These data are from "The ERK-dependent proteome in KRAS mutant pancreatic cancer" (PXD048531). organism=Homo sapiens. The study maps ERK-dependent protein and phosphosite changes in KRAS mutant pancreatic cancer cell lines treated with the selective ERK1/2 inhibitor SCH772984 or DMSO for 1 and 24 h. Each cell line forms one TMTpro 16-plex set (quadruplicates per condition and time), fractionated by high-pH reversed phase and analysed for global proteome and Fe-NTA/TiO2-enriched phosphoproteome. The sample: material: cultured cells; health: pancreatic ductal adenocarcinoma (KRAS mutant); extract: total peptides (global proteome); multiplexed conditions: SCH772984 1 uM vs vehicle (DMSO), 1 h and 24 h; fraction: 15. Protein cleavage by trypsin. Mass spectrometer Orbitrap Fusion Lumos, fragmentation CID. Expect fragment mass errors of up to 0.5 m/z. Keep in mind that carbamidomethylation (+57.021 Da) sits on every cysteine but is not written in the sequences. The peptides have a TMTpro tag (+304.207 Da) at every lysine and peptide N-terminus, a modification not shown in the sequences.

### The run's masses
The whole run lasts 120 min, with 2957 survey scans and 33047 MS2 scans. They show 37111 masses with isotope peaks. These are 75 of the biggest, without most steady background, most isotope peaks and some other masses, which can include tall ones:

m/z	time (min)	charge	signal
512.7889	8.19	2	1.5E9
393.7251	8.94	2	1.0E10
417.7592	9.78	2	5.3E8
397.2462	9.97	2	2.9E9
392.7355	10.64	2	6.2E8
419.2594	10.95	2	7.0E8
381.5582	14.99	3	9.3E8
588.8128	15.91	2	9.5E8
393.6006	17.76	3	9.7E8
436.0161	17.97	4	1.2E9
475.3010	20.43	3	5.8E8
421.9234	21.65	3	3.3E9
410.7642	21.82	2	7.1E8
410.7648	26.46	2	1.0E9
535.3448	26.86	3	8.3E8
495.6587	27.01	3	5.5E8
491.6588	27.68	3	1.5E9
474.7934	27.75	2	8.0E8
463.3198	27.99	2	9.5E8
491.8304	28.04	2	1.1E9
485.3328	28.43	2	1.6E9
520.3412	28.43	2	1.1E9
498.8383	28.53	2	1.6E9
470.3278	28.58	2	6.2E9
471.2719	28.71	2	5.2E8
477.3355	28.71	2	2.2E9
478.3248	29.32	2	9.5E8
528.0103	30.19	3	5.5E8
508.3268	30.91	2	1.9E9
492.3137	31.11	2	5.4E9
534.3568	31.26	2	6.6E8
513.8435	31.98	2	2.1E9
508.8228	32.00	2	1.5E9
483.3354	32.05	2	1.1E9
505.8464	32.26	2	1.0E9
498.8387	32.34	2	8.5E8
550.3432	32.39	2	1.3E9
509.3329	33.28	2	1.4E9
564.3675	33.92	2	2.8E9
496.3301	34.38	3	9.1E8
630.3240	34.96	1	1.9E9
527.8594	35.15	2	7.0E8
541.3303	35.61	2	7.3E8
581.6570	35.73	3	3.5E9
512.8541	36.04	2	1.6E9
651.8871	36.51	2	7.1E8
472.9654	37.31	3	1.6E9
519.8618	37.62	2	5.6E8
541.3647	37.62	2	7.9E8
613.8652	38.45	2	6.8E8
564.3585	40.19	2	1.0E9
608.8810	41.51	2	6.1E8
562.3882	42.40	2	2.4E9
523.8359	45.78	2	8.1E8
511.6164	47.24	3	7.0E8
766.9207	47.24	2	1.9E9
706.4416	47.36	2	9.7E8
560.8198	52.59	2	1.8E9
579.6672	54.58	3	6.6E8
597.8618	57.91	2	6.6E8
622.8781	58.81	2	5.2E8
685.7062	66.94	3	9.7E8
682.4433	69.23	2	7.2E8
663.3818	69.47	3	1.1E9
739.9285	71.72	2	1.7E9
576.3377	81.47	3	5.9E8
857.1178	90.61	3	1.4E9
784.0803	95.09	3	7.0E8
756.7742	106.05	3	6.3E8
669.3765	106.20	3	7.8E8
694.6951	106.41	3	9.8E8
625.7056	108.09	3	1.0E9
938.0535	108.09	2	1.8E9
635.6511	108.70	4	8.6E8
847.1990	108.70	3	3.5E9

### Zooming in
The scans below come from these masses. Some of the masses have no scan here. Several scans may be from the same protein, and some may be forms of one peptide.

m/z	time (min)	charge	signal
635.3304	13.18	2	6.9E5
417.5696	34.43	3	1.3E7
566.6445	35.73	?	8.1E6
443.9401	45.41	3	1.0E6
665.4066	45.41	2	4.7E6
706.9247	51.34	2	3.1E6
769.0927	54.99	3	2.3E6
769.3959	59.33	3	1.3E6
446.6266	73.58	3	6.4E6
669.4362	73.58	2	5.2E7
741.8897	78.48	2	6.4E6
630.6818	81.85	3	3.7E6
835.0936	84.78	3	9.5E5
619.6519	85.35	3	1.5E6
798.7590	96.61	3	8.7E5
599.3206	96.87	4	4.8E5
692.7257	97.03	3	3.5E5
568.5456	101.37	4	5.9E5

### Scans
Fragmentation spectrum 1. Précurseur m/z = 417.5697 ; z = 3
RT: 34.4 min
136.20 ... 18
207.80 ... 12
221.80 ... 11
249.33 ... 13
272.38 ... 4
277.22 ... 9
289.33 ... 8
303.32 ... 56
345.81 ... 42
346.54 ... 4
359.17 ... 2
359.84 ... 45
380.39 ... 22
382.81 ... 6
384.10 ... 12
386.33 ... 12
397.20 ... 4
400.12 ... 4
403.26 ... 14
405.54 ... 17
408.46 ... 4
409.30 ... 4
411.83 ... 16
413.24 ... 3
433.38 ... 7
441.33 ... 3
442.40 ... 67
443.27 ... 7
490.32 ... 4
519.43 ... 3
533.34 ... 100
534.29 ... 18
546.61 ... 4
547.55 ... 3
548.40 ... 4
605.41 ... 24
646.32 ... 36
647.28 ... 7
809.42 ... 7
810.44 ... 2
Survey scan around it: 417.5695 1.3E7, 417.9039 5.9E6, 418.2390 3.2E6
Fragment annotation:
m/z 272.38: y2 +PR
m/z 386.33: y3 +N
m/z 533.34: y4 +F
m/z 646.32: y5 +I
m/z 809.42: y6 +Y
m/z 405.54: y6++
m/z 442.40: b1 +H
m/z 221.80: b1++
m/z 605.41: b2 +Y
m/z 303.32: b2++
m/z 359.84: b3++ +I
m/z 433.38: b4++ +F
m/z 490.32: b5++ +N
m/z 411.83: precursor-H2O+++
m/z 136.20: Imm-Y
m/z 443.27: b1 isotope
m/z 534.29: y4 isotope
m/z 647.28: y5 isotope
m/z 810.44: y6 isotope
Candidate peptides:
1) HYIFNPR - confident, 98%
Protein: UDP-glucose:glycoprotein glucosyltransferase 1 (UGGT1, Q9NYU2)

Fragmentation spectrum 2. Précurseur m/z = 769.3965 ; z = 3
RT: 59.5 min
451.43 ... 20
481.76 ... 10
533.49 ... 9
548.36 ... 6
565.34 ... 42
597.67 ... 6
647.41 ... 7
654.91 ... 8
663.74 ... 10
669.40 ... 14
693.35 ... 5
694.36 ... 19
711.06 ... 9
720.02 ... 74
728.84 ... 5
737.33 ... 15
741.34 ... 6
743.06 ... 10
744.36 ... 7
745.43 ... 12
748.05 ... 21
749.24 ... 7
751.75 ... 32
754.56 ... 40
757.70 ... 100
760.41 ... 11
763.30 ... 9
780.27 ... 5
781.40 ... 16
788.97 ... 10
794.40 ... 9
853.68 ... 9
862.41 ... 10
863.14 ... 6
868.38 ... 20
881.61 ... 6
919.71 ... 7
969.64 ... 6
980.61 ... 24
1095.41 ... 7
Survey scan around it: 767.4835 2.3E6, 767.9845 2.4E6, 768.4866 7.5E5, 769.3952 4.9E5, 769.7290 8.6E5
Fragment annotation:
m/z 451.43: y1 +K
m/z 565.34: y2 +N
m/z 694.36: y3 +E
m/z 781.40: y4 +S
m/z 868.38: y5 +S
m/z 969.64: y6 +T
m/z 663.74: y9++ +DQN
m/z 647.41: b3 +EVN
m/z 794.40: b4 +F
m/z 980.61: b6 +SV
m/z 1095.41: b7 +D
m/z 669.40: b9++ +QN
m/z 720.02: b10++ +T
m/z 654.91: y9-H2O++
m/z 748.05: y11-H2O++
m/z 711.06: b10-H2O++
m/z 754.56: b11-H2O++
m/z 862.41: b13-H2O++
m/z 533.49: y7-H2O++ or b2
Candidate peptides:
1) EVNFSVDQNTSSENK - confident, 99%
Protein: Outer kinetochore KNL1 complex subunit KNL1 (KNL1, Q8NG31)

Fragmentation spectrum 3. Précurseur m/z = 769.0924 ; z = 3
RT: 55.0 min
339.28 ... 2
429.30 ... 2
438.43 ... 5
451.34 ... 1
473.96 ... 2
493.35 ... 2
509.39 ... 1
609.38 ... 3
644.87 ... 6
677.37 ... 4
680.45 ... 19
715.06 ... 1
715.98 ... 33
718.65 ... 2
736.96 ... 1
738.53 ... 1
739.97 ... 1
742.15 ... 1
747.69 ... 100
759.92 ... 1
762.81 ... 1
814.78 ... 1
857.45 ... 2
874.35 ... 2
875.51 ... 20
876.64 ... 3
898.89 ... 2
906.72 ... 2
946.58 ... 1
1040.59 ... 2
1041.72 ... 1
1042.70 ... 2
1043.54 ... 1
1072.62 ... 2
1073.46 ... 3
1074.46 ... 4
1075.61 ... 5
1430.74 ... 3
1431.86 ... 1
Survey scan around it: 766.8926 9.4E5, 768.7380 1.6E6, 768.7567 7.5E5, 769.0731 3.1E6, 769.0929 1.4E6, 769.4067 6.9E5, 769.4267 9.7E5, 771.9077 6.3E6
Fragment annotation:
m/z 677.37: y3 +PEK
m/z 339.28: y3++
m/z 875.51: y5 +PT
m/z 438.43: y5++
m/z 609.38: b8++
m/z 644.87: b9++ +A
m/z 680.45: b10++ +A
m/z 1430.74: b11 +A
m/z 715.98: b11++
m/z 876.64: y5 isotope
m/z 1431.86: b11 isotope
Candidate peptides:
1) QDQSNVQIAAAPTPEK - probable, 90%
Protein: Outer kinetochore KNL1 complex subunit KNL1 (KNL1, Q8NG31)

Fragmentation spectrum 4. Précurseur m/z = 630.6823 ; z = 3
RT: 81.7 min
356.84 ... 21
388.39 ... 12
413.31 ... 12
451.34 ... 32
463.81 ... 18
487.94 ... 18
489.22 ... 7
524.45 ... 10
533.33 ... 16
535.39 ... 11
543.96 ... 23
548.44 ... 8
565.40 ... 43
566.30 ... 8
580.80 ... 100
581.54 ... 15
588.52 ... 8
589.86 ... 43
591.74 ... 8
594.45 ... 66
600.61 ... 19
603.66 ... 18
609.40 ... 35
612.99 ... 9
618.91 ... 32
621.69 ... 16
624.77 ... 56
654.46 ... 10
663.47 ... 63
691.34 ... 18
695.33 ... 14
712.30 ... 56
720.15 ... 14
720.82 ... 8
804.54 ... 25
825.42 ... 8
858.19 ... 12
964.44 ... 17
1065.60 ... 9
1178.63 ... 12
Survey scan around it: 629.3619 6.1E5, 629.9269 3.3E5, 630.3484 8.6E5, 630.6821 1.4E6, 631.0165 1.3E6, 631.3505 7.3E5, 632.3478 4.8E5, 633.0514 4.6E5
Fragment annotation:
m/z 451.34: y1 +K
m/z 565.40: y2 +N
m/z 712.30: y3 +M[+15.9949]
m/z 356.84: y3++
m/z 825.42: y4 +L
m/z 413.31: y4++
m/z 463.81: y5++ +T
m/z 543.96: y6++ +C
m/z 600.61: y7++ +L
m/z 691.34: b4
m/z 804.54: b5 +L
m/z 964.44: b6 +C
m/z 1065.60: b7 +T
m/z 533.33: b7++
m/z 1178.63: b8 +L
m/z 589.86: b8++
m/z 663.47: b9++ +M[+15.9949]
m/z 720.82: b10++ +N
m/z 548.44: y2-NH3
m/z 695.33: y3-NH3
m/z 524.45: b7-H2O++
m/z 580.80: b8-H2O++
m/z 654.46: b9-H2O++
m/z 624.77: precursor-H2O+++
m/z 566.30: y2 isotope
Candidate peptides:
1) DGTILCTLM[+15.9949]NK - confident, 99%
Protein: Calponin-2 (CNN2, Q99439)

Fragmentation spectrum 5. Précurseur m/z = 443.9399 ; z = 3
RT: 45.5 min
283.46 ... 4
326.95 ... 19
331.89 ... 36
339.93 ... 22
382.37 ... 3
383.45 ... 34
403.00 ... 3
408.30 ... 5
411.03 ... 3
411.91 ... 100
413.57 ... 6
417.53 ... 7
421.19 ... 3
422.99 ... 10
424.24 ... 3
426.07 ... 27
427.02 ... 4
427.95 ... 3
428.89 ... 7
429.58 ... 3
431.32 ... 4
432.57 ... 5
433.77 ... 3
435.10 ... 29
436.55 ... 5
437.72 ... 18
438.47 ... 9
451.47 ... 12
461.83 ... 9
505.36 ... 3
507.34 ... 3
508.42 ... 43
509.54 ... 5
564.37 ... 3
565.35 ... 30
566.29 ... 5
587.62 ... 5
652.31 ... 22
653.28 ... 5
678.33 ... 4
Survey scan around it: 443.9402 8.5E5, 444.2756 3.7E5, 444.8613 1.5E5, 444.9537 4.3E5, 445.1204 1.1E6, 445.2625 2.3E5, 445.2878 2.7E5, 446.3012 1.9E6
Fragment annotation:
m/z 451.47: y1 +K
m/z 508.42: y2 +G
m/z 565.35: y3 +G
m/z 678.33: y4 +I
m/z 339.93: y4++
m/z 505.36: b2 +TV
m/z 652.31: b3 +M[+15.9949]
m/z 326.95: b3++
m/z 383.45: b4++ +I
m/z 411.91: b5++ +G
m/z 509.54: y2 isotope
m/z 566.29: y3 isotope
m/z 653.28: b3 isotope
Candidate peptides:
1) TVM[+15.9949]IGGK - confident, 99%
Protein: Glycogen phosphorylase, brain form (PYGB, P11216) (or a close relative)

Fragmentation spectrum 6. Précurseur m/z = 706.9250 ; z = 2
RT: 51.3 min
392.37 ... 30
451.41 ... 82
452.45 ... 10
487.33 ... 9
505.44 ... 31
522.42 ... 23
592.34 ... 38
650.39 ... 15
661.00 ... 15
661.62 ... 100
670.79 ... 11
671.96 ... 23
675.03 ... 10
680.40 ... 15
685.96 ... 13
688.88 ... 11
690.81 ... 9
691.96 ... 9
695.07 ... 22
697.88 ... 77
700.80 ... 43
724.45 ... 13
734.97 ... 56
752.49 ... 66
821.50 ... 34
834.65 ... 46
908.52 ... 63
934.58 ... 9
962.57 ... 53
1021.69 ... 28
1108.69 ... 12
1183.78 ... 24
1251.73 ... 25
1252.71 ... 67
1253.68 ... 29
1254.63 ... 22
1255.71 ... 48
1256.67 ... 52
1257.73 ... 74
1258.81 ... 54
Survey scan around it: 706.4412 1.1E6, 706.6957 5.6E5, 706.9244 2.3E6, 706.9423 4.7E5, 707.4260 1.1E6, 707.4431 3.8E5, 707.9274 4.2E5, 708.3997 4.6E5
Fragment annotation:
m/z 451.41: y1 +K
m/z 661.62: y3 +PL
m/z 821.50: y4 +C
m/z 908.52: y5 +S
m/z 1021.69: y6 +I
m/z 392.37: b1 +S
m/z 505.44: b2 +I
m/z 592.34: b3 +S
m/z 752.49: b4 +C
m/z 962.57: b6 +PL
m/z 487.33: b2-H2O
m/z 724.45: a4
m/z 934.58: a6
m/z 697.88: precursor-H2O++
m/z 452.45: y1 isotope
Candidate peptides:
1) SISCPLK - confident, 98%
Protein: G patch domain-containing protein 2 (GPATCH2, Q9NW75)

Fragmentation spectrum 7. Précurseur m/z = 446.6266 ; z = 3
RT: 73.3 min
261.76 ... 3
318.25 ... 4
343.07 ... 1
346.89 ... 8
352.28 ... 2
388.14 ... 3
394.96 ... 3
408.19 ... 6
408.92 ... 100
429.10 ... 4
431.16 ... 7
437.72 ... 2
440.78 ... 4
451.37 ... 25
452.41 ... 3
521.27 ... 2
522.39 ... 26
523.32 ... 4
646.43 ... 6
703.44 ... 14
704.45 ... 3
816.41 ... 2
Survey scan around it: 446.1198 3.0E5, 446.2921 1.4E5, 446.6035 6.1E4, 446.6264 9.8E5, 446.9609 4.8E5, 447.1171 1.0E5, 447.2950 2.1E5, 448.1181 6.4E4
Fragment annotation:
m/z 451.37: y1 +K
m/z 522.39: y2 +A
m/z 261.76: y2++
m/z 318.25: y3++ +I
m/z 346.89: y4++ +G
m/z 646.43: b3 +DLI
m/z 703.44: b4 +G
m/z 352.28: b4++
m/z 816.41: b5 +I
m/z 408.92: b5++
m/z 440.78: precursor-H2O+++
m/z 452.41: y1 isotope
m/z 523.32: y2 isotope
m/z 704.45: b4 isotope
Candidate peptides:
1) DLIGIAK - confident, 98%
Protein: Probable ATP-dependent RNA helicase DDX46 (DDX46, Q7L014)

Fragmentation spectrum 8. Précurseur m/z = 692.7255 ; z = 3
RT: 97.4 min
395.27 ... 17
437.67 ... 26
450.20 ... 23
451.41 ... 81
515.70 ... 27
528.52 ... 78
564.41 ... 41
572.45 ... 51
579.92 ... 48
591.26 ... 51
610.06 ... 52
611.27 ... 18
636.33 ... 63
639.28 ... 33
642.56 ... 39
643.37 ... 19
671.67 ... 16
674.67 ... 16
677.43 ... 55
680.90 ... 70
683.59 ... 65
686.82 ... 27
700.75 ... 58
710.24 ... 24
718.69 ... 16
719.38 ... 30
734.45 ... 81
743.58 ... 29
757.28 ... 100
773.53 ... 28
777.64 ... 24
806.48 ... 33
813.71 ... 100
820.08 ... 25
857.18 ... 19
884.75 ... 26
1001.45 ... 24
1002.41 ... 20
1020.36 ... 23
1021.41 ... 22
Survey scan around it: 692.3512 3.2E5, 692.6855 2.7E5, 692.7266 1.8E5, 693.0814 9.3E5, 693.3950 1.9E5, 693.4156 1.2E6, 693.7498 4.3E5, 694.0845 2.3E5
Fragment annotation:
m/z 591.26: y5
m/z 1001.45: y9
m/z 734.45: b11-H2O++
m/z 743.58: b11++ or b4-H2O
Candidate peptides:
1) IQQSLSNPLSISLTDR - possible, 60%
Protein: Outer kinetochore KNL1 complex subunit KNL1 (KNL1, Q8NG31), if the peptide is right

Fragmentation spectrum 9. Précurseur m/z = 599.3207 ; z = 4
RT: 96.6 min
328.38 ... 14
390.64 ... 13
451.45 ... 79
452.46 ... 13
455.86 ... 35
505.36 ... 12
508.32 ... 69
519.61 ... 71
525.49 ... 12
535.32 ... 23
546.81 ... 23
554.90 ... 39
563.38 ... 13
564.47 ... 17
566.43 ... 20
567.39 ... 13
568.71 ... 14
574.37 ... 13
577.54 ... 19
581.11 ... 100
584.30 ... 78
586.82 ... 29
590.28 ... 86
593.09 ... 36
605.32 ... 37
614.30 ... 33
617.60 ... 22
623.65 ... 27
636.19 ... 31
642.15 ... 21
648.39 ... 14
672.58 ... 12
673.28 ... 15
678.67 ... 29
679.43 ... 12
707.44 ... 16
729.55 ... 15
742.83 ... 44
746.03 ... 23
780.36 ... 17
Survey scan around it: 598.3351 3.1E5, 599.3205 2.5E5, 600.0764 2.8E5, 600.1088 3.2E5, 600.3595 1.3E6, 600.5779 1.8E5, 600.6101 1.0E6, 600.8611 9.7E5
Fragment annotation:
m/z 451.45: y1 +K
m/z 508.32: y2 +G
m/z 328.38: y3++ +F
m/z 455.86: y6++ +PAS
m/z 584.30: y9++ +EGA
m/z 780.36: b5
m/z 614.30: b9++
m/z 707.44: b11++ +EG
m/z 742.83: b12++ +A
m/z 605.32: b9-H2O++
m/z 452.46: y1 isotope
Candidate peptides:
1) GFSAISCTVEGAPASFGK - probable, 90%
Protein: Multivesicular body subunit 12A (MVB12A, Q96EY5)

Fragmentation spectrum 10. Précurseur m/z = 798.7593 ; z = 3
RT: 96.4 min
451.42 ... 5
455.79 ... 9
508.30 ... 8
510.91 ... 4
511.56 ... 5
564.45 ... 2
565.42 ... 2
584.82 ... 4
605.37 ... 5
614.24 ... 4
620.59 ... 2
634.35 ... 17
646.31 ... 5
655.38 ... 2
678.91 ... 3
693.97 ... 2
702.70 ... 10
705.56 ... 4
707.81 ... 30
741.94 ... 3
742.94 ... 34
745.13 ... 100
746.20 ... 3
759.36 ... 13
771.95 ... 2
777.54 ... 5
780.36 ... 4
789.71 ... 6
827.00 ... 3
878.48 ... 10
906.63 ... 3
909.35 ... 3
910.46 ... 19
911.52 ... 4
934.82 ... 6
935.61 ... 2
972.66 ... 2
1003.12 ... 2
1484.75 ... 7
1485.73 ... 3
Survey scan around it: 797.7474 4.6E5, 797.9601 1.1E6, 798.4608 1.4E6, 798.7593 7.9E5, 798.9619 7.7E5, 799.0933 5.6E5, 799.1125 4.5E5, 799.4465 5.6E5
The same neutral mass as scan 9, in a different charge state and at about the same time. The peaks in common include scan 9's b5, b9++, b11++, b12++, y1, y2 and y6++.
Fragment annotation:
m/z 451.42: y1 +K
m/z 508.30: y2 +G
m/z 655.38: y3 +F
m/z 910.46: y6 +PAS
m/z 455.79: y6++
m/z 634.35: y10++
m/z 780.36: b5
m/z 614.24: b9++
m/z 678.91: b10++ +E
m/z 707.81: b11++ +G
m/z 1484.75: b12 +A
m/z 742.94: b12++
m/z 827.00: b14++ +PA
m/z 605.37: b9-H2O++
m/z 911.52: y6 isotope
m/z 1485.73: b12 isotope
Candidate peptides:
1) GFSAISCTVEGAPASFGK - probable, 90%
Protein: Multivesicular body subunit 12A (MVB12A, Q96EY5)

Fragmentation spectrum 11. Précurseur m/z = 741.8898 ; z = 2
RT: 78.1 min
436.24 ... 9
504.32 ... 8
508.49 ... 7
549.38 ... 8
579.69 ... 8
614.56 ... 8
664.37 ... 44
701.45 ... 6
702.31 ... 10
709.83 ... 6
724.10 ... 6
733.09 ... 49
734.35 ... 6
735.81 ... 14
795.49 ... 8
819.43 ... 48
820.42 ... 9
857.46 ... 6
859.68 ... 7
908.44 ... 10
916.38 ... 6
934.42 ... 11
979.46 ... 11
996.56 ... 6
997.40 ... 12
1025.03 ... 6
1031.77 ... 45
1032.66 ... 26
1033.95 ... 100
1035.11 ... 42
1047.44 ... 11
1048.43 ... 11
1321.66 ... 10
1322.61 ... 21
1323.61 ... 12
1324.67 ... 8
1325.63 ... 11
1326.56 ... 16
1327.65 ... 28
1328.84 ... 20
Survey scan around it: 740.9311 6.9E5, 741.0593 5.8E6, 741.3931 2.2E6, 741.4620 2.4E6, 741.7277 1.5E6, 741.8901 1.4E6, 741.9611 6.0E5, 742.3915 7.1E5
Fragment annotation:
m/z 504.32: y5
m/z 819.43: y8 +MLA
m/z 934.42: y9 +D
m/z 1047.44: y10 +I
m/z 436.24: b1 +M
m/z 549.38: b2 +I
m/z 664.37: b3 +D
m/z 795.49: b4 +M
m/z 908.44: b5 +L
m/z 979.46: b6 +A
m/z 916.38: y9-H2O
m/z 733.09: precursor-H2O++
m/z 820.42: y8 isotope
Candidate peptides:
1) MIDMLAANSGR - confident, 99%
Protein: Probable ATP-dependent RNA helicase DDX46 (DDX46, Q7L014)

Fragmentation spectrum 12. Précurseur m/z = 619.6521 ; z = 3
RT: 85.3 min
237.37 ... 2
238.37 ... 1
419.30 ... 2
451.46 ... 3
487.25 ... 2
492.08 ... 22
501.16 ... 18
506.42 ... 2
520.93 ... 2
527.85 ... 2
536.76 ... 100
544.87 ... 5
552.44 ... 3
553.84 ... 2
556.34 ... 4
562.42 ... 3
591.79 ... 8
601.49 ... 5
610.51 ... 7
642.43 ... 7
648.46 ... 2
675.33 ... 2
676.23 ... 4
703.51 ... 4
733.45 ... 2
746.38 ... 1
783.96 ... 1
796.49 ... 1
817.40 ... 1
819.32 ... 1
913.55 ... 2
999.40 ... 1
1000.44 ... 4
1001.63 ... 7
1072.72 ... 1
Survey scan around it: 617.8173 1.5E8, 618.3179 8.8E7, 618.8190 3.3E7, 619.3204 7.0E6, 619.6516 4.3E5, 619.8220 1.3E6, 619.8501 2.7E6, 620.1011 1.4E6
Fragment annotation:
m/z 562.42: y4
m/z 817.40: y7 +AAL
m/z 520.93: b6++
m/z 556.34: b7++ +A
m/z 591.79: b8++ +A
m/z 648.46: b9++ +L
Candidate peptides:
1) QGNCYLAALNCLR - probable, 90%
Protein: Nuclear pore complex protein Nup160 (NUP160, Q12769)

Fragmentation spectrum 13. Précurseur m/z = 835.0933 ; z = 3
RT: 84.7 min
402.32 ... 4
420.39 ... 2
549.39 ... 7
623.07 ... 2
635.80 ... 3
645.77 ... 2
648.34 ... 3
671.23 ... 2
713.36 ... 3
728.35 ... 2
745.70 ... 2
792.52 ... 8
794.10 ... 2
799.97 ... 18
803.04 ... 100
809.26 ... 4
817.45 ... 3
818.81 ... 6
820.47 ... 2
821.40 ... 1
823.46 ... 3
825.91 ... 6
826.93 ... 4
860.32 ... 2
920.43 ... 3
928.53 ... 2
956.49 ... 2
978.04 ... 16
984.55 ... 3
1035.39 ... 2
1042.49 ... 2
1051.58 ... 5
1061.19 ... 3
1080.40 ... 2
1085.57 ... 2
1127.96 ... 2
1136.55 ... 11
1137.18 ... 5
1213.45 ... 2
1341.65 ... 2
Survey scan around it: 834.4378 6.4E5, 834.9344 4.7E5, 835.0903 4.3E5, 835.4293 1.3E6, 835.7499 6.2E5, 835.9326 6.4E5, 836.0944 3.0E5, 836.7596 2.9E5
Fragment annotation:
m/z 402.32: y4
m/z 549.39: y5 +F
m/z 648.34: y6 +V
m/z 920.43: y9 +SGQ
m/z 984.55: b6
m/z 1085.57: b7 +T
m/z 1213.45: b8 +Q
m/z 1341.65: b10 +GA
m/z 728.35: b11++ +N
m/z 792.52: b12++ +Q
m/z 928.53: b15++ +SGQ
m/z 978.04: b16++ +V
m/z 1051.58: b17++ +F
m/z 1136.55: b19++ +GL
Candidate peptides:
1) SLQMGYTQGANQSGQVFGLGR - probable, 90%
Protein: Calponin-2 (CNN2, Q99439)

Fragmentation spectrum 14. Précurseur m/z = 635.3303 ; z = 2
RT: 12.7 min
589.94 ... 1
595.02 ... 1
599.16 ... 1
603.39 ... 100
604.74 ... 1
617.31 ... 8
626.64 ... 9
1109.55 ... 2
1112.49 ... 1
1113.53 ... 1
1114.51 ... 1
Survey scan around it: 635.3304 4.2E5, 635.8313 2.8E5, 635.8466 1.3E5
Fragment annotation:
m/z 617.31: b3-NH3
m/z 626.64: precursor-H2O++
Candidate peptides:
1) NNTVNTM[+15.9949]R - possible, 60%
Protein: Glycogen phosphorylase, brain form (PYGB, P11216) (or a close relative), if the peptide is right

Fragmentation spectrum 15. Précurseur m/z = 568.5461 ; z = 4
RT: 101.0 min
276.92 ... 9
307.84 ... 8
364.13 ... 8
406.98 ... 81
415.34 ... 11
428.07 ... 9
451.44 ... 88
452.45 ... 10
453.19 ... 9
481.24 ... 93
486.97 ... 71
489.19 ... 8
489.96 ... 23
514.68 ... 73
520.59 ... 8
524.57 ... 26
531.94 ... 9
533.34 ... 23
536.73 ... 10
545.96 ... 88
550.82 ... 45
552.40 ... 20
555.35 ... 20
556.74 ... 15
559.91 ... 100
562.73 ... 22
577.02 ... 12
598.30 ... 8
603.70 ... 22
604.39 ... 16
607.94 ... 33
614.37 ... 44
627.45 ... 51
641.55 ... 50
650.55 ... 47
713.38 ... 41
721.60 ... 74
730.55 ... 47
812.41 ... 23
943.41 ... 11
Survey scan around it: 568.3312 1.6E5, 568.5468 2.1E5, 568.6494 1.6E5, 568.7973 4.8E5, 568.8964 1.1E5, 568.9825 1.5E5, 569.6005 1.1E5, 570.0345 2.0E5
Fragment annotation:
m/z 451.44: y1 +K
m/z 552.40: y2 +T
m/z 276.92: y2++
m/z 489.96: y6++
m/z 533.34: y7++ +S
m/z 577.02: y8++ +S
m/z 650.55: y9++ +F
m/z 730.55: y10++ +C
m/z 713.38: b4
m/z 812.41: b5 +V
m/z 603.70: b8++ +CFS
m/z 481.24: a2
m/z 452.45: y1 isotope
Candidate peptides:
1) GFGFVCFSSPEEATK - confident, 99%
Protein: Polyadenylate-binding protein 1 (PABPC1, P11940) (or a close relative)

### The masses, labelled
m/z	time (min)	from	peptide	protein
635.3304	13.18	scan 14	NNTVNTM[+15.9949]R (uncertain)	PYGB (or a close relative), if the peptide is right
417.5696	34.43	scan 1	HYIFNPR	UGGT1
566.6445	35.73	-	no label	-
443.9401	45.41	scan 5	TVM[+15.9949]IGGK	PYGB (or a close relative)
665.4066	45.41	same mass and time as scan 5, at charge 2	TVM[+15.9949]IGGK	PYGB (or a close relative)
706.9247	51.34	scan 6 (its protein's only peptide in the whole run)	SISCPLK	GPATCH2 (rests on one peptide)
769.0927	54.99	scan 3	QDQSNVQIAAAPTPEK	KNL1
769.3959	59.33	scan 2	EVNFSVDQNTSSENK	KNL1
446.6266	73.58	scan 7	DLIGIAK	DDX46
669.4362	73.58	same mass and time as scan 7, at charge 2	DLIGIAK	DDX46
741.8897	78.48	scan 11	MIDMLAANSGR	DDX46
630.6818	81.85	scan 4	DGTILCTLM[+15.9949]NK	CNN2
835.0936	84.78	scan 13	SLQMGYTQGANQSGQVFGLGR	CNN2
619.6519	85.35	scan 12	QGNCYLAALNCLR	NUP160
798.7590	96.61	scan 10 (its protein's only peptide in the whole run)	GFSAISCTVEGAPASFGK	MVB12A (rests on one peptide)
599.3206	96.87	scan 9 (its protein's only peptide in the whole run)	GFSAISCTVEGAPASFGK	MVB12A (rests on one peptide)
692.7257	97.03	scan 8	IQQSLSNPLSISLTDR (uncertain)	KNL1, if the peptide is right
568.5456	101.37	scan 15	GFGFVCFSSPEEATK	PABPC1 (or a close relative)

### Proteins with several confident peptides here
- Scans 2 and 3: 2 peptides of Outer kinetochore KNL1 complex subunit KNL1 (KNL1, Q8NG31). These scans cover residues 224-238 and 527-542 of its 2342 residues. Scan 8 may belong here too.
- Scans 4 and 13: 2 peptides of Calponin-2 (CNN2, Q99439). These scans cover residues 56-66 and 246-266 of its 309 residues.
- Scans 7 and 11: 2 peptides of Probable ATP-dependent RNA helicase DDX46 (DDX46, Q7L014). These scans cover residues 411-417 and 506-516 of its 1031 residues.